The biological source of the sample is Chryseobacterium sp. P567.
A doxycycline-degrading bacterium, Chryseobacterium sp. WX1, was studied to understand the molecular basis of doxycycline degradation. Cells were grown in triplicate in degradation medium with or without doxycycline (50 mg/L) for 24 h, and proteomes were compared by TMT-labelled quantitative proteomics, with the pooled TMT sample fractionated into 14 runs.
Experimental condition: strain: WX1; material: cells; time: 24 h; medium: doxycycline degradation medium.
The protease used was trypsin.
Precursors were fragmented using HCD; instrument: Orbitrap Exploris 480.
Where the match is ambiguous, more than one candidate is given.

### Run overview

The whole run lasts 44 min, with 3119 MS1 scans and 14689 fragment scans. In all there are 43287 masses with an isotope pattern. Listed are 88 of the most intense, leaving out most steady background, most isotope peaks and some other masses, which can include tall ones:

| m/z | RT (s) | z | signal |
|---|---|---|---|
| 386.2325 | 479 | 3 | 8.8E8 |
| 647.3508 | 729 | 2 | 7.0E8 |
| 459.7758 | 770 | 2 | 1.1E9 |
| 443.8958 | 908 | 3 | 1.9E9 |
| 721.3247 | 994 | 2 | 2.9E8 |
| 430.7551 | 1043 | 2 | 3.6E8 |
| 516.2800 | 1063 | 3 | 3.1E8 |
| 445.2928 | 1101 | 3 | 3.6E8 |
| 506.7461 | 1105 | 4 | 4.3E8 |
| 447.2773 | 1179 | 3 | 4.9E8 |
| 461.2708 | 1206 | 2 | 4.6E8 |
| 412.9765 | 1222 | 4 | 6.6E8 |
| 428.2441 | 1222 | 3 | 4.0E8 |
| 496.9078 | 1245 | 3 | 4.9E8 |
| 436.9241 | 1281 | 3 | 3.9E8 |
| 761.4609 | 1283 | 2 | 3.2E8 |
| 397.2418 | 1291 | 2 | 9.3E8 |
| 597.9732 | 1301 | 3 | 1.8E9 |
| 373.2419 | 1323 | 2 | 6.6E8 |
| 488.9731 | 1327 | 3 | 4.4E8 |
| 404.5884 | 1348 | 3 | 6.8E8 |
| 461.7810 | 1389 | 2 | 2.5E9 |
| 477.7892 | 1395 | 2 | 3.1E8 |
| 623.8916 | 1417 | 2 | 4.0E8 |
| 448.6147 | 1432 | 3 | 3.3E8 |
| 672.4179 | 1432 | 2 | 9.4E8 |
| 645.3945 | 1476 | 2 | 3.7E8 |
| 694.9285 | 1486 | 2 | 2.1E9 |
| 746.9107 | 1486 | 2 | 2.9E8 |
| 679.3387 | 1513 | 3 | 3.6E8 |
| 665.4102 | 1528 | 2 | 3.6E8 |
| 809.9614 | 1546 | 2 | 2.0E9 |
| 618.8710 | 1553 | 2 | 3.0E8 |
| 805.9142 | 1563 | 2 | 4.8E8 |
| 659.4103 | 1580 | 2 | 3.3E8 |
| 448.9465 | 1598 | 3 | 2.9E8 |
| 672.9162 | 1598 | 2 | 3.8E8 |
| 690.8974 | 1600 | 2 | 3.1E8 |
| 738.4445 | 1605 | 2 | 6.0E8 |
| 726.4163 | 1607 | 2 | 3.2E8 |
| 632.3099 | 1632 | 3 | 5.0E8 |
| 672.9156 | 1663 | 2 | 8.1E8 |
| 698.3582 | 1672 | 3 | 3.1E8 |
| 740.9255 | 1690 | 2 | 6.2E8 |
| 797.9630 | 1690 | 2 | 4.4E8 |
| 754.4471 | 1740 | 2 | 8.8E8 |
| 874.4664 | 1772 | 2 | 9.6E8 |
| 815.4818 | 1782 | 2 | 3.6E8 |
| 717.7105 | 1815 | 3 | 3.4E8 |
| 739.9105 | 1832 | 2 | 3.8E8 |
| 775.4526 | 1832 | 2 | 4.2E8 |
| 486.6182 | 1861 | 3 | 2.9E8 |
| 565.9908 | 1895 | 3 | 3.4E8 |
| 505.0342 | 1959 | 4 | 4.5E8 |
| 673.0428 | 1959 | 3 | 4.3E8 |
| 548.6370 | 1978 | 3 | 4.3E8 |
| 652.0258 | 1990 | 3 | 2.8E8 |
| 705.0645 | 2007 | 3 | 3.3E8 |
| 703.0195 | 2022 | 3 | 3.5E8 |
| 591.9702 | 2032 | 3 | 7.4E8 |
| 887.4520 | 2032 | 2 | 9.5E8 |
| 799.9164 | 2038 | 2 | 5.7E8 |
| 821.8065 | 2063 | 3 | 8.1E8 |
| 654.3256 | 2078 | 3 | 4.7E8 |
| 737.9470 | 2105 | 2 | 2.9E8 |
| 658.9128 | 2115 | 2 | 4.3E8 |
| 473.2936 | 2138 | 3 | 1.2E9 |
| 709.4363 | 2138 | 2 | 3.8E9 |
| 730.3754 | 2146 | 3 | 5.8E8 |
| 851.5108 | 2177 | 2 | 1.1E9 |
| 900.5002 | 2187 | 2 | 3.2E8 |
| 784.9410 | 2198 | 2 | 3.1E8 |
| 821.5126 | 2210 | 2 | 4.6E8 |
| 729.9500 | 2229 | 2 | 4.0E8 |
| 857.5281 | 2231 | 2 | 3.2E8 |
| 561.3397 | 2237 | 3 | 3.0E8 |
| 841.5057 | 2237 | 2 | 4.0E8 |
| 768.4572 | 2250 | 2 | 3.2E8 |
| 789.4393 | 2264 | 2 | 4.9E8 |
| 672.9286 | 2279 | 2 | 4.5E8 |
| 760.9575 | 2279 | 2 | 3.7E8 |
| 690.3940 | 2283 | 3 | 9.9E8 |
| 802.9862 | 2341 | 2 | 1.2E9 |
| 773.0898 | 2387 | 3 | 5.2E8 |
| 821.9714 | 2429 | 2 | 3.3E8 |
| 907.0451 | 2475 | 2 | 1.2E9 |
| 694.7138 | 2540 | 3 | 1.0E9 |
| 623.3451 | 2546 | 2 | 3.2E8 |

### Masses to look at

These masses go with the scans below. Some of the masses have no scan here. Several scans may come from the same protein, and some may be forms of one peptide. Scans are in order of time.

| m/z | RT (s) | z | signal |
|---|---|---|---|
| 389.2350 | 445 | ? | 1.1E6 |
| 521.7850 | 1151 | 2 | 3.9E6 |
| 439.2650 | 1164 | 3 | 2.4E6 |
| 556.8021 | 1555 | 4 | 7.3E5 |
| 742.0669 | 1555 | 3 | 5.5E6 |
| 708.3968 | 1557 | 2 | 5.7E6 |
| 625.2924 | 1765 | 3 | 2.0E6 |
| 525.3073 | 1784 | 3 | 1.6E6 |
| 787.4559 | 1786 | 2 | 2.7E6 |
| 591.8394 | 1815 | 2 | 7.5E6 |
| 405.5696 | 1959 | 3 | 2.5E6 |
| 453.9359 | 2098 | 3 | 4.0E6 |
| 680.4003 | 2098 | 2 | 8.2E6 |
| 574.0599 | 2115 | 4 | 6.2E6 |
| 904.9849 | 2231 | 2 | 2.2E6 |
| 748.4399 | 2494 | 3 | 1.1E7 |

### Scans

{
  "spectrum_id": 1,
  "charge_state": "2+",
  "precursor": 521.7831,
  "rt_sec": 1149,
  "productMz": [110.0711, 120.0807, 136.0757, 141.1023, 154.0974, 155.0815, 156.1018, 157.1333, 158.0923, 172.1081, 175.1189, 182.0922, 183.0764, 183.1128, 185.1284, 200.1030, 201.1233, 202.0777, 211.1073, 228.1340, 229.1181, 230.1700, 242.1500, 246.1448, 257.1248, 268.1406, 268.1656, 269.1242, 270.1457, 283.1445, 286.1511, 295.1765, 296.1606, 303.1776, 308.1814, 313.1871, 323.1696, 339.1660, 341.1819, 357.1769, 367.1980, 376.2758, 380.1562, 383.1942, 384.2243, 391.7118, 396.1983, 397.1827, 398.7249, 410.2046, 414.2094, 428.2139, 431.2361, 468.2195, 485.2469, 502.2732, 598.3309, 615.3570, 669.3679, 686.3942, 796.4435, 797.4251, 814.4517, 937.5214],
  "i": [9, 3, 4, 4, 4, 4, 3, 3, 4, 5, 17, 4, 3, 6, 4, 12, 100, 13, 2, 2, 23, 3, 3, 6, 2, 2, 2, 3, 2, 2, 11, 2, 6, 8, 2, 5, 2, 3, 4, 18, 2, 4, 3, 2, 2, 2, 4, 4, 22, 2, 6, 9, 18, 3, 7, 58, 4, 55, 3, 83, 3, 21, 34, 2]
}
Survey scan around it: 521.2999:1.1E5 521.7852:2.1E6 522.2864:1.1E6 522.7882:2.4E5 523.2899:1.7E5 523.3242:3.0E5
Peptide call: DLQALAQQR [very strong, 99%]
From: Transporter (AOB46_03040, A0A0N0ZYV5, Chryseobacterium indologenes)
Peak labels: 175.1189 -> y1, 303.1776 -> y2, 431.2361 -> y3, 502.2732 -> y4, 615.3570 -> y5, 308.1814 -> y5++, 686.3942 -> y6, 814.4517 -> y7, 229.1181 -> b2, 357.1769 -> b3, 428.2139 -> b4, 158.0923 -> y1-NH3, 286.1511 -> y2-NH3, 414.2094 -> y3-NH3, 485.2469 -> y4-NH3, 598.3309 -> y5-NH3, 669.3679 -> y6-NH3, 797.4251 -> y7-NH3, 211.1073 -> b2-H2O, 339.1660 -> b3-H2O, 410.2046 -> b4-H2O, 201.1233 -> a2, 157.1333 -> int AL-CO, 172.1081 -> int QA-CO, 185.1284 -> int AL, 200.1030 -> int QA, 242.1500 -> int LQ, 257.1248 -> int QQ, 313.1871 -> int LQA, 384.2243 -> int QALA

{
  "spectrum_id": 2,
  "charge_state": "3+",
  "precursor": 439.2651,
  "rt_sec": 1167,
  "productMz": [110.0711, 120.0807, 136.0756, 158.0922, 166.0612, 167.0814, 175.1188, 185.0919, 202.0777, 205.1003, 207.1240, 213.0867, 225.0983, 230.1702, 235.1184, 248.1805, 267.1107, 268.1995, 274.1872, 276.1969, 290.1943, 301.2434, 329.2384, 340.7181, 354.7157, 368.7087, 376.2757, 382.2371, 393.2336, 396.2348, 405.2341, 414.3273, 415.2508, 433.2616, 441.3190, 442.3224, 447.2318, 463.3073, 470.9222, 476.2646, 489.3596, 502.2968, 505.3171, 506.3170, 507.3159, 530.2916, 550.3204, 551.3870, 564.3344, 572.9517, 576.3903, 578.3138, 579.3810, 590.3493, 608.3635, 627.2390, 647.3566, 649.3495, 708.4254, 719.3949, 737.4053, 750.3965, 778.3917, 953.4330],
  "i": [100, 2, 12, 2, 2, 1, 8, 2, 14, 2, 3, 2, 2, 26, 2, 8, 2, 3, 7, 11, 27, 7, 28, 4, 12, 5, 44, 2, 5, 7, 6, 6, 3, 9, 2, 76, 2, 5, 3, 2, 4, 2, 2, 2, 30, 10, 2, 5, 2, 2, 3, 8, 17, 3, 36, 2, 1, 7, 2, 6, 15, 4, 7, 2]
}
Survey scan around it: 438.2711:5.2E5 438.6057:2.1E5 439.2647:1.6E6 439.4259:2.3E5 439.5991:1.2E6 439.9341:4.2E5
Peptide call: (+229.16)-VIHETMK(+229.16) [very strong, 99%]
From: Glycosyl transferase family 2 (AOB46_07170, A0A0N0IX91, Chryseobacterium indologenes)
Peak labels: 376.2757 -> y1, 507.3159 -> y2, 608.3635 -> y3, 737.4053 -> y4, 329.2384 -> b1, 442.3224 -> b2, 579.3810 -> b3, 290.1943 -> b3++, 708.4254 -> b4, 354.7157 -> b4++, 590.3493 -> y3-H2O, 719.3949 -> y4-H2O, 396.2348 -> b5-H2O++, 301.2434 -> a1, 414.3273 -> a2, 551.3870 -> a3, 433.2616 -> precursor-H2O+++, 267.1107 -> int HE, 110.0711 -> immonium H, 230.1702 -> tag ion

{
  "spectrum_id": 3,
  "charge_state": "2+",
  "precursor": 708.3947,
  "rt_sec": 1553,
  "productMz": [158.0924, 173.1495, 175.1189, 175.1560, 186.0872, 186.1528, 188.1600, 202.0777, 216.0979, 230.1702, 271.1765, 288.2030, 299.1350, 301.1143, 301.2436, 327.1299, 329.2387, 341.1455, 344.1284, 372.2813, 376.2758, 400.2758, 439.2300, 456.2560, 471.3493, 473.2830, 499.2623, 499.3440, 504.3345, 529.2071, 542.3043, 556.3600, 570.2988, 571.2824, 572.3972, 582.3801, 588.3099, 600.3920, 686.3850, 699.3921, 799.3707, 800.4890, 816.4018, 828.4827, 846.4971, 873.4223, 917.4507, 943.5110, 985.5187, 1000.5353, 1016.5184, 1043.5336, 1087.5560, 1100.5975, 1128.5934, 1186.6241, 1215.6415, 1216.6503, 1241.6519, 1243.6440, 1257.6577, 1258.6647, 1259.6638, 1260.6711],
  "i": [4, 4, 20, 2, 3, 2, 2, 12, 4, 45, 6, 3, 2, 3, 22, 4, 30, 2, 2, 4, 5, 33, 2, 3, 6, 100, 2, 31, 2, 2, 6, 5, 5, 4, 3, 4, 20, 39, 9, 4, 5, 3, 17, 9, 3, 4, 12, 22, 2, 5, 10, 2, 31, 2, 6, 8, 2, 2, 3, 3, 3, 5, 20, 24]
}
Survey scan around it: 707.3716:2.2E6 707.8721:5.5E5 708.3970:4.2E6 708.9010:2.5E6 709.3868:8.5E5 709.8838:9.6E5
Peptide call: (+229.16)-VAVTPMN(+0.98)GQIR [very strong, 99%]
From: FAD-dependent oxidoreductase (EG352_03665, A0AAD1DUC0, Chryseobacterium indologenes)
Peak labels: 175.1189 -> y1, 288.2030 -> y2, 473.2830 -> y4, 588.3099 -> y5, 816.4018 -> y7, 917.4507 -> y8, 1016.5184 -> y9, 1087.5560 -> y10, 329.2387 -> b1, 400.2758 -> b2, 499.3440 -> b3, 600.3920 -> b4, 828.4827 -> b6, 943.5110 -> b7, 1000.5353 -> b8, 1128.5934 -> b9, 158.0924 -> y1-NH3, 271.1765 -> y2-NH3, 456.2560 -> y4-NH3, 571.2824 -> y5-NH3, 799.3707 -> y7-NH3, 582.3801 -> b4-H2O, 301.2436 -> a1, 372.2813 -> a2, 471.3493 -> a3, 572.3972 -> a4, 800.4890 -> a6, 1100.5975 -> a9, 699.3921 -> precursor-H2O++, 186.0872 -> int GQ, 301.1143 -> int N(+0.98)GQ, 344.1284 -> int PMN(+0.98), 529.2071 -> int PMN(+0.98)GQ, 230.1702 -> tag ion

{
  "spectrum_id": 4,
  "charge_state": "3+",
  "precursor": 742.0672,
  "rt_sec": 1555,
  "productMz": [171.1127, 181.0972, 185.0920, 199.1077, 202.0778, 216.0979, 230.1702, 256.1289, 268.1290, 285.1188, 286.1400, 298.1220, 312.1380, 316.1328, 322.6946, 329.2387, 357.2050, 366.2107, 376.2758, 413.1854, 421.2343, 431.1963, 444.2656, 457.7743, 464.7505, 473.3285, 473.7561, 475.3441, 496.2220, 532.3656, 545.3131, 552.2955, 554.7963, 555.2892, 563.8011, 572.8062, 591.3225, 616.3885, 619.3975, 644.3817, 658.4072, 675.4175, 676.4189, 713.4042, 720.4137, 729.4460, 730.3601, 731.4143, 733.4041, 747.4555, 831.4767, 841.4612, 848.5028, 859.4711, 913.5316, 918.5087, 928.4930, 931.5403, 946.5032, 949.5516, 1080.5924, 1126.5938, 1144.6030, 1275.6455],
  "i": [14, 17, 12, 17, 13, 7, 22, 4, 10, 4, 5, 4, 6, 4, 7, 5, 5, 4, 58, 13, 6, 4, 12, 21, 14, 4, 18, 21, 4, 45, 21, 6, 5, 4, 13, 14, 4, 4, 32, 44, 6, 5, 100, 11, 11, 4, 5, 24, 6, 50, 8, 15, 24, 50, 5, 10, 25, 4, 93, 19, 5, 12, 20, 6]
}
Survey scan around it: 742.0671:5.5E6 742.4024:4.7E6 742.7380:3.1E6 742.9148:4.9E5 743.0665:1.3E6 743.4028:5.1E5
Peptide call: (+229.16)-VN(+0.98)TVSQSPTMTTAGSGVK(+229.16) [very strong, 99%]
From: Enoyl-[acyl-carrier-protein] reductase [NADH] (EG352_01760, A0A1Z3VZE7, Chryseobacterium indologenes)
Peak labels: 376.2758 -> y1, 475.3441 -> y2, 532.3656 -> y3, 619.3975 -> y4, 676.4189 -> y5, 747.4555 -> y6, 848.5028 -> y7, 949.5516 -> y8, 1080.5924 -> y9, 591.3225 -> y10++, 329.2387 -> b1, 444.2656 -> b2, 545.3131 -> b3, 644.3817 -> b4, 731.4143 -> b5, 859.4711 -> b6, 946.5032 -> b7, 1144.6030 -> b9, 1275.6455 -> b10, 658.4072 -> y5-H2O, 729.4460 -> y6-H2O, 831.4767 -> y7-NH3, 931.5403 -> y8-H2O, 713.4042 -> b5-H2O, 841.4612 -> b6-H2O, 928.4930 -> b7-H2O, 1126.5938 -> b9-H2O, 616.3885 -> a4, 918.5087 -> a7, 171.1127 -> int PT-CO, 181.0972 -> int PT-H2O, 185.0920 -> int SP, 199.1077 -> int PT, 216.0979 -> int SQ, 268.1290 -> int SPT-H2O, 286.1400 -> int SPT, 431.1963 -> int PTMT, 230.1702 -> tag ion

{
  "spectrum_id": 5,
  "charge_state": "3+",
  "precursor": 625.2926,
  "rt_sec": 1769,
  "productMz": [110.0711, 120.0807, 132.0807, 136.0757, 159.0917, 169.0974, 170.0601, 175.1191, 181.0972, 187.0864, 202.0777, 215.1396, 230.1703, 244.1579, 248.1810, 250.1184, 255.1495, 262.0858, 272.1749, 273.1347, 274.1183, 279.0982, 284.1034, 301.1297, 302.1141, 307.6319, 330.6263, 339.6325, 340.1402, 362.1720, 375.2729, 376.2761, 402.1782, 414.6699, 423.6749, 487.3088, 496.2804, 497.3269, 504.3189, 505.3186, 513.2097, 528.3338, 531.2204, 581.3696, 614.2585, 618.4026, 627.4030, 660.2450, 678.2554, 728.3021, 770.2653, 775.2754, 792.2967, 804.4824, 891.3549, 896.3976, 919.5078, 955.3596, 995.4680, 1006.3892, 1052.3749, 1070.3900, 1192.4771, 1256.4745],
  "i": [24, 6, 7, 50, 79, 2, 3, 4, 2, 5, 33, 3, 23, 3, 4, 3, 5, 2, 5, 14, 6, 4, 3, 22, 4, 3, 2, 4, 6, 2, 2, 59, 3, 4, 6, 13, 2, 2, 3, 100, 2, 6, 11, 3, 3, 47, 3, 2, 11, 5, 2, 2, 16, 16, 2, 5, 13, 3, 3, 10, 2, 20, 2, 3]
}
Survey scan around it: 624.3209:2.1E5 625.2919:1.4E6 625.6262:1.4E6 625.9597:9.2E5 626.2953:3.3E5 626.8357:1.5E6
Peptide call: HYTEM(+15.99)NYDWLEK(+229.16) [very strong, 99%]
From: Enoyl-[acyl-carrier-protein] reductase [NADH] (EG352_01760, A0A1Z3VZE7, Chryseobacterium indologenes)
Peak labels: 376.2761 -> y1, 505.3186 -> y2, 618.4026 -> y3, 804.4824 -> y4, 919.5078 -> y5, 301.1297 -> b2, 402.1782 -> b3, 531.2204 -> b4, 678.2554 -> b5, 339.6325 -> b5++, 792.2967 -> b6, 955.3596 -> b7, 1070.3900 -> b8, 1256.4745 -> b9, 487.3088 -> y2-H2O, 244.1579 -> y2-H2O++, 513.2097 -> b4-H2O, 614.2585 -> b5-CH4SO, 660.2450 -> b5-H2O, 330.6263 -> b5-H2O++, 728.3021 -> b6-CH4SO, 775.2754 -> b6-NH3, 1006.3892 -> b8-CH4SO, 1052.3749 -> b8-H2O, 1192.4771 -> b9-CH4SO, 273.1347 -> a2, 262.0858 -> int M(+15.99)N, 274.1183 -> int DW-CO, 279.0982 -> int YD, 302.1141 -> int DW, 110.0711 -> immonium H, 136.0757 -> immonium Y, 159.0917 -> immonium W, 230.1703 -> tag ion

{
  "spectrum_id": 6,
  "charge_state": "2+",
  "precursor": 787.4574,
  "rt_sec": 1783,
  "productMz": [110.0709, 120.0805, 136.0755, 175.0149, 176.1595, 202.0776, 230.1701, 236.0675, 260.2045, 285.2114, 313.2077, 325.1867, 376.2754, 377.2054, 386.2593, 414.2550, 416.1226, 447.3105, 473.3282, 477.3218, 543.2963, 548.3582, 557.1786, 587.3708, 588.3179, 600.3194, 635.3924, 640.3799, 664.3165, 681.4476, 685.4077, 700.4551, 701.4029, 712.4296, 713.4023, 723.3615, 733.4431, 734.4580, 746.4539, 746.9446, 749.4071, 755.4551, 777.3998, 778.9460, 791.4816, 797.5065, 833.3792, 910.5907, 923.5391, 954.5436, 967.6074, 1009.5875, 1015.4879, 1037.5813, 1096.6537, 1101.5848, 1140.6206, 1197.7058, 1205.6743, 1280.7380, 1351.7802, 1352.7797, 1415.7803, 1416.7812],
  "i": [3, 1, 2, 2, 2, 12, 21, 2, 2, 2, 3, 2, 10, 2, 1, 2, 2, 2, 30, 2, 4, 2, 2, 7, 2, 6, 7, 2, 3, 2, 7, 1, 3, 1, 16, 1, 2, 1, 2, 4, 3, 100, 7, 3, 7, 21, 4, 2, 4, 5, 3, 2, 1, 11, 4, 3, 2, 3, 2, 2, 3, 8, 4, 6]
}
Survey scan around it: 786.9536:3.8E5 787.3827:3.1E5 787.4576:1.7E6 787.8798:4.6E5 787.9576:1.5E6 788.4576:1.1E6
Peptide call: (+229.16)-M(+15.99)TEGLPLNPK(+229.16) [very strong, 99%]
From: a variant or close relative of SDR family NAD(P)-dependent oxidoreductase (EG352_20975, A0AAD0YZP4, Chryseobacterium indologenes)
Peak labels: 376.2754 -> y1, 473.3282 -> y2, 587.3708 -> y3, 700.4551 -> y4, 797.5065 -> y5, 910.5907 -> y6, 967.6074 -> y7, 1096.6537 -> y8, 1197.7058 -> y9, 377.2054 -> b1, 664.3165 -> b4, 777.3998 -> b5, 1101.5848 -> b8, 414.2550 -> b2-CH4SO, 543.2963 -> b3-CH4SO, 600.3194 -> b4-CH4SO, 713.4023 -> b5-CH4SO, 923.5391 -> b7-CH4SO, 1037.5813 -> b8-CH4SO, 749.4071 -> a5, 755.4551 -> precursor-CH4SO++, 778.9460 -> precursor-NH3++, 325.1867 -> int PLN, 230.1701 -> tag ion

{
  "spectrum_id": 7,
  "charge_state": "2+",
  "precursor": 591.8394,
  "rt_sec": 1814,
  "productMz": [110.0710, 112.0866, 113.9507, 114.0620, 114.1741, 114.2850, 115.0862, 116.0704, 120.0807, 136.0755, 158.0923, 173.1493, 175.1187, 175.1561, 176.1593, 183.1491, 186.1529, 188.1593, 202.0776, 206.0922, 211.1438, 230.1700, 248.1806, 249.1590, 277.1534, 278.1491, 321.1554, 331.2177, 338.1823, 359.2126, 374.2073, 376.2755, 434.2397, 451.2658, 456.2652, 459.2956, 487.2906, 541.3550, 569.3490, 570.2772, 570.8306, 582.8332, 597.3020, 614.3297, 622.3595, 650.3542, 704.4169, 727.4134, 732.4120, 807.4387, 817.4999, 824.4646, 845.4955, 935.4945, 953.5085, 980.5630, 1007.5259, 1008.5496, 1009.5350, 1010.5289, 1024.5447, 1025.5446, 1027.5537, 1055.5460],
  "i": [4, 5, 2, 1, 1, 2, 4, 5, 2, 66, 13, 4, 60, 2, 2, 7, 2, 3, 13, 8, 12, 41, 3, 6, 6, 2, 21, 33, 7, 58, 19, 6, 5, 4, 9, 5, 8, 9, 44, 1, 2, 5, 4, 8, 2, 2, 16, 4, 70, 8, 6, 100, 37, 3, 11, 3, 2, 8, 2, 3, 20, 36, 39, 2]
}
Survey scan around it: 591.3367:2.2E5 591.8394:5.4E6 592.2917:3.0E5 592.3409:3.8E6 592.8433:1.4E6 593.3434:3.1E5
Peptide call: (+229.16)-EPLYLYR [very strong, 99%]
From: Glycosyl transferase family 2 (AOB46_07170, A0A0N0IX91, Chryseobacterium indologenes)
Peak labels: 175.1187 -> y1, 338.1823 -> y2, 451.2658 -> y3, 614.3297 -> y4, 727.4134 -> y5, 824.4646 -> y6, 359.2126 -> b1, 456.2652 -> b2, 569.3490 -> b3, 732.4120 -> b4, 845.4955 -> b5, 158.0923 -> y1-NH3, 321.1554 -> y2-NH3, 434.2397 -> y3-NH3, 597.3020 -> y4-NH3, 807.4387 -> y6-NH3, 331.2177 -> a1, 541.3550 -> a3, 704.4169 -> a4, 817.4999 -> a5, 582.8332 -> precursor-H2O++, 183.1491 -> int PL-CO, 211.1438 -> int PL, 249.1590 -> int LY-CO, 277.1534 -> int LY, 374.2073 -> int PLY, 487.2906 -> int PLYL, 650.3542 -> int PLYLY, 112.0866 -> immonium R-NH3, 136.0755 -> immonium Y, 230.1700 -> tag ion

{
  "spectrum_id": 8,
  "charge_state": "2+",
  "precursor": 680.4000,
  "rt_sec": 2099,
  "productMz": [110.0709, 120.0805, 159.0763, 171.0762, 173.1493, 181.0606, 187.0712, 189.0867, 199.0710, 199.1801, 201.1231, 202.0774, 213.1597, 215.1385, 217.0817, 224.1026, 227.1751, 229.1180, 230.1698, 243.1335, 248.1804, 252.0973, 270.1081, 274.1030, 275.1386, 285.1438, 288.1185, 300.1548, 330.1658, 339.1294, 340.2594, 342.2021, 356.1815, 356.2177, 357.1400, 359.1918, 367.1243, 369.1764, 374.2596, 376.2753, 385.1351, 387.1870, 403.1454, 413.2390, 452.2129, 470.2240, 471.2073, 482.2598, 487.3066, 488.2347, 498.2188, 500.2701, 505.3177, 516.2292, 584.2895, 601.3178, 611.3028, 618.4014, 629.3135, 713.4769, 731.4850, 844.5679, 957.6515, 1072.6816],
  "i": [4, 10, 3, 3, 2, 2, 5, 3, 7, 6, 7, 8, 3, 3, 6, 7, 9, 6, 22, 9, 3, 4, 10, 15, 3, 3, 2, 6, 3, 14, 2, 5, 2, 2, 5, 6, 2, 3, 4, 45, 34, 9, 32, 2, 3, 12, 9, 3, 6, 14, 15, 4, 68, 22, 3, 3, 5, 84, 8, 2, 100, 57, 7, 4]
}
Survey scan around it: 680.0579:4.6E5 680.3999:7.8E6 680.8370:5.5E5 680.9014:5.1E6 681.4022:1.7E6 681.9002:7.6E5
Peptide call: ESADIILLEK(+229.16) [very strong, 99%]
From: Magnesium-transporting ATPase, P-type 1 (mgtA, A0AAD0Z0D1, Chryseobacterium indologenes)
Peak labels: 376.2753 -> y1, 505.3177 -> y2, 618.4014 -> y3, 731.4850 -> y4, 844.5679 -> y5, 957.6515 -> y6, 1072.6816 -> y7, 217.0817 -> b2, 288.1185 -> b3, 403.1454 -> b4, 516.2292 -> b5, 629.3135 -> b6, 487.3066 -> y2-H2O, 713.4769 -> y4-H2O, 199.0710 -> b2-H2O, 270.1081 -> b3-H2O, 385.1351 -> b4-H2O, 498.2188 -> b5-H2O, 611.3028 -> b6-H2O, 189.0867 -> a2, 488.2347 -> a5, 601.3178 -> a6, 159.0763 -> int SA, 187.0712 -> int AD, 199.1801 -> int II-CO, 201.1231 -> int DI-CO, 215.1385 -> int LE-CO, 227.1751 -> int II, 229.1180 -> int DI, 243.1335 -> int LE, 274.1030 -> int SAD, 300.1548 -> int ADI, 340.2594 -> int IIL, 342.2021 -> int DII, 356.2177 -> int LLE, 387.1870 -> int SADI, 413.2390 -> int ADII, 230.1698 -> tag ion

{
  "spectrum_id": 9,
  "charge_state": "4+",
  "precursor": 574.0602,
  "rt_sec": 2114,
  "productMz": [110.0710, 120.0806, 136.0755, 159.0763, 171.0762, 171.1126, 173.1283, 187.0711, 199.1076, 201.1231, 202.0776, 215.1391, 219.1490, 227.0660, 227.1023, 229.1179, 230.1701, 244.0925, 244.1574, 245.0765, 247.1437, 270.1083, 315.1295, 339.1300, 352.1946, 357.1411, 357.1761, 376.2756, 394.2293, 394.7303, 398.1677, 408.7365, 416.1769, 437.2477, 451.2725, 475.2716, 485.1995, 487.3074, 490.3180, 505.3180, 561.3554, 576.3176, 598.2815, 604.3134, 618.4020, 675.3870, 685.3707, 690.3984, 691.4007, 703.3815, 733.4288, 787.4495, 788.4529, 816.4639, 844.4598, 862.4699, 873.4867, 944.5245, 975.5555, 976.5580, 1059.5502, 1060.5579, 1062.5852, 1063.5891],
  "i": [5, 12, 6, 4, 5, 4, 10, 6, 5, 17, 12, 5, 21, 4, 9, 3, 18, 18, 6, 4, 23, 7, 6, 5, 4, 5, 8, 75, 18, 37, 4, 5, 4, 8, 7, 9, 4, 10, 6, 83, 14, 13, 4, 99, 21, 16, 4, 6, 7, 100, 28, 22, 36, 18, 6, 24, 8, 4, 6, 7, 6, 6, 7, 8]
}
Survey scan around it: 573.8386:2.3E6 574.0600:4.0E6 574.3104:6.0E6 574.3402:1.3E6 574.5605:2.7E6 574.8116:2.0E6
Peptide call: (+229.16)-TGSEVIGADATSIEDLEK(+229.16) [very strong, 99%]
From: Enoyl-[acyl-carrier-protein] reductase [NADH] (EG352_01760, A0A1Z3VZE7, Chryseobacterium indologenes)
Peak labels: 376.2756 -> y1, 505.3180 -> y2, 618.4020 -> y3, 733.4288 -> y4, 862.4699 -> y5, 975.5555 -> y6, 1062.5852 -> y7, 475.2716 -> b3, 604.3134 -> b4, 703.3815 -> b5, 816.4639 -> b6, 873.4867 -> b7, 944.5245 -> b8, 1059.5502 -> b9, 487.3074 -> y2-H2O, 244.1574 -> y2-H2O++, 844.4598 -> y5-H2O, 685.3707 -> b5-H2O, 576.3176 -> a4, 675.3870 -> a5, 159.0763 -> int AD-CO, 171.1126 -> int IG, 173.1283 -> int SI-CO, 187.0711 -> int AD, 201.1231 -> int SI, 227.0660 -> int ED-H2O, 229.1179 -> int EV, 244.0925 -> int GAD, 245.0765 -> int ED, 315.1295 -> int GADA, 357.1761 -> int IGAD, 230.1701 -> tag ion, 976.5580 -> y6 iso1, 1060.5579 -> b9 iso1, 1063.5891 -> y7 iso1

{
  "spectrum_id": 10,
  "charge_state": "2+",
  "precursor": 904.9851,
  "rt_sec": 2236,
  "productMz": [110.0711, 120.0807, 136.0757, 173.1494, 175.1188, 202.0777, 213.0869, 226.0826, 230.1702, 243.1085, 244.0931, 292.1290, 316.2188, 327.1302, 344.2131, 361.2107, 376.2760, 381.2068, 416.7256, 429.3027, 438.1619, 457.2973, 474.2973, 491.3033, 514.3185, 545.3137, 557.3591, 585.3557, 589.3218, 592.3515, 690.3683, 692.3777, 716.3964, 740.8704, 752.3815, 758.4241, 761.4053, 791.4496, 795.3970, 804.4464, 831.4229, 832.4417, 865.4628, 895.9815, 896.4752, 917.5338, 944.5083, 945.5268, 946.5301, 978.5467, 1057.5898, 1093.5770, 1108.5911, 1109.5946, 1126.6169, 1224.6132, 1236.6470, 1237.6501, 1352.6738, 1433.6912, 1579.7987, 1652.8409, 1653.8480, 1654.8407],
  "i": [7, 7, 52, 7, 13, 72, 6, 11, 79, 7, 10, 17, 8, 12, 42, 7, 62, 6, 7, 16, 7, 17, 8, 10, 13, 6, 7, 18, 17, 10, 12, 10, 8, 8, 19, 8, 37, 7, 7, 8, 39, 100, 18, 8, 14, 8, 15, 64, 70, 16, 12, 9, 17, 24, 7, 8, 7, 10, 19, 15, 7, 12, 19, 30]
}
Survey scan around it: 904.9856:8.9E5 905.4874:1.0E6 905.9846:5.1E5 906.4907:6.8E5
Peptide call: (+229.16)-NIGAMDILC(+57.02)TDK(+229.16) [very strong, 99%]
From: Magnesium-transporting ATPase, P-type 1 (mgtA, A0AAD0Z0D1, Chryseobacterium indologenes)
Peak labels: 376.2760 -> y1, 491.3033 -> y2, 592.3515 -> y3, 752.3815 -> y4, 865.4628 -> y5, 978.5467 -> y6, 1093.5770 -> y7, 1224.6132 -> y8, 1352.6738 -> y10, 344.2131 -> b1, 457.2973 -> b2, 514.3185 -> b3, 585.3557 -> b4, 716.3964 -> b5, 831.4229 -> b6, 944.5083 -> b7, 1057.5898 -> b8, 1433.6912 -> b11, 316.2188 -> a1, 429.3027 -> a2, 557.3591 -> a4, 895.9815 -> precursor-H2O++, 896.4752 -> precursor-NH3++, 230.1702 -> tag ion

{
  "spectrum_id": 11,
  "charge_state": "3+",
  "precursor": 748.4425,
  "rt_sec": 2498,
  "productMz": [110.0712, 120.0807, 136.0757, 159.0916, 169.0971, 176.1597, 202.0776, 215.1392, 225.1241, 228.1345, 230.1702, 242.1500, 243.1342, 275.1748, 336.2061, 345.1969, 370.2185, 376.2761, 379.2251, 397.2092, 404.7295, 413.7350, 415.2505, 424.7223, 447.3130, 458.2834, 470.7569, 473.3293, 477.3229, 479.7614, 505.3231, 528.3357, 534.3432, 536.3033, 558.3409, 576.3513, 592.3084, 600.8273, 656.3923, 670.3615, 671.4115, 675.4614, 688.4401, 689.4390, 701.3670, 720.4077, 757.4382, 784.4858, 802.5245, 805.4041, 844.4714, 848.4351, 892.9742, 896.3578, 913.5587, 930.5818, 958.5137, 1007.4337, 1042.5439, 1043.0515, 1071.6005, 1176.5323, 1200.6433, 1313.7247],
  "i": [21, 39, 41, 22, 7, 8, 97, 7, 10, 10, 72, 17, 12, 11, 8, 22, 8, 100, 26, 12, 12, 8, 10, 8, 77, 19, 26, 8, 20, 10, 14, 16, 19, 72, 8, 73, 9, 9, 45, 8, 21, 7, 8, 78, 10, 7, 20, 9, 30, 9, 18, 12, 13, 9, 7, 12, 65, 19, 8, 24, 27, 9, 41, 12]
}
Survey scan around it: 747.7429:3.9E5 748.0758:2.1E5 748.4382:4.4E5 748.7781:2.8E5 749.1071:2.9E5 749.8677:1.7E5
Peptide call: (+229.16)-ANLQTSNIELQLLEAK(+229.16) [strong, 90%]
From: Transporter (AOB46_03040, A0A0N0ZYV5, Chryseobacterium indologenes)
Peak labels: 376.2761 -> y1, 447.3130 -> y2, 576.3513 -> y3, 689.4390 -> y4, 802.5245 -> y5, 930.5818 -> y6, 415.2505 -> b2, 528.3357 -> b3, 656.3923 -> b4, 757.4382 -> b5, 844.4714 -> b6, 958.5137 -> b7, 1071.6005 -> b8, 1200.6433 -> b9, 1313.7247 -> b10, 558.3409 -> y3-H2O, 913.5587 -> y6-NH3, 215.1392 -> int IE-CO, 225.1241 -> int IE-H2O, 228.1345 -> int NL, 242.1500 -> int LQ, 243.1342 -> int IE, 230.1702 -> tag ion
Likely also present: (+229.16)-IDDQFAQAVEIIHSAK(+229.16) (3+, m/z 748.42): 458.2834 -> b2, 534.3432 -> y3, 701.3670 -> b4, 784.4858 -> y5, 848.4351 -> b5

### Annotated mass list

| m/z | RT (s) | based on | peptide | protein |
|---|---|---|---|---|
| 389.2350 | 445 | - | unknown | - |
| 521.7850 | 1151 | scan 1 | DLQALAQQR | Transporter (A0A0N0ZYV5) |
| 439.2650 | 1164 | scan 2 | (+229.16)-VIHETMK(+229.16) | Glycosyl transferase family 2 (A0A0N0IX91) |
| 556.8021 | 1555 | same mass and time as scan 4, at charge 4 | (+229.16)-VN(+0.98)TVSQSPTMTTAGSGVK(+229.16) | Enoyl-[acyl-carrier-protein] reductase [NADH] (A0A1Z3VZE7) |
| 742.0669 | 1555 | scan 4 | (+229.16)-VN(+0.98)TVSQSPTMTTAGSGVK(+229.16) | Enoyl-[acyl-carrier-protein] reductase [NADH] (A0A1Z3VZE7) |
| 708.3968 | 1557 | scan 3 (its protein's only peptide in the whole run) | (+229.16)-VAVTPMN(+0.98)GQIR | FAD-dependent oxidoreductase (A0AAD1DUC0) (rests on one peptide) |
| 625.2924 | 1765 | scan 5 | HYTEM(+15.99)NYDWLEK(+229.16) | Enoyl-[acyl-carrier-protein] reductase [NADH] (A0A1Z3VZE7) |
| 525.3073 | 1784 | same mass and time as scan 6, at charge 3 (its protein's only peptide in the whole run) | (+229.16)-M(+15.99)TEGLPLNPK(+229.16) | a variant or close relative of SDR family NAD(P)-dependent oxidoreductase (A0AAD0YZP4) (rests on one peptide) |
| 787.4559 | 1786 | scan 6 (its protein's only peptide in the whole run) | (+229.16)-M(+15.99)TEGLPLNPK(+229.16) | a variant or close relative of SDR family NAD(P)-dependent oxidoreductase (A0AAD0YZP4) (rests on one peptide) |
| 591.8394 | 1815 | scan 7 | (+229.16)-EPLYLYR | Glycosyl transferase family 2 (A0A0N0IX91) |
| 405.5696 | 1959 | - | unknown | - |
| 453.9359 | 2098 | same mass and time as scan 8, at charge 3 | ESADIILLEK(+229.16) | mgtA |
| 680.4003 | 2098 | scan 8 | ESADIILLEK(+229.16) | mgtA |
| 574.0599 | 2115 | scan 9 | (+229.16)-TGSEVIGADATSIEDLEK(+229.16) | Enoyl-[acyl-carrier-protein] reductase [NADH] (A0A1Z3VZE7) |
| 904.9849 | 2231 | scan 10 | (+229.16)-NIGAMDILC(+57.02)TDK(+229.16) | mgtA |
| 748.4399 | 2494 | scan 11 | (+229.16)-ANLQTSNIELQLLEAK(+229.16) | Transporter (A0A0N0ZYV5) |

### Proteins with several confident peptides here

- Scans 1 and 11: 2 peptides of Transporter (AOB46_03040, A0A0N0ZYV5, Chryseobacterium indologenes). These scans cover residues 197-212 and 263-271 of its 438 residues.
- Scans 2 and 7: 2 peptides of Glycosyl transferase family 2 (AOB46_07170, A0A0N0IX91, Chryseobacterium indologenes). These scans cover residues 195-201 and 223-229 of its 275 residues.
- Scans 4, 5 and 9: 3 peptides of Enoyl-[acyl-carrier-protein] reductase [NADH] (EG352_01760, A0A1Z3VZE7, Chryseobacterium indologenes). These scans cover residues 58-75, 105-116 and 187-204 of its 270 residues.
- Scans 8 and 10: 2 peptides of Magnesium-transporting ATPase, P-type 1 (mgtA, A0AAD0Z0D1, Chryseobacterium indologenes). These scans cover residues 343-354 and 658-667 of its 890 residues.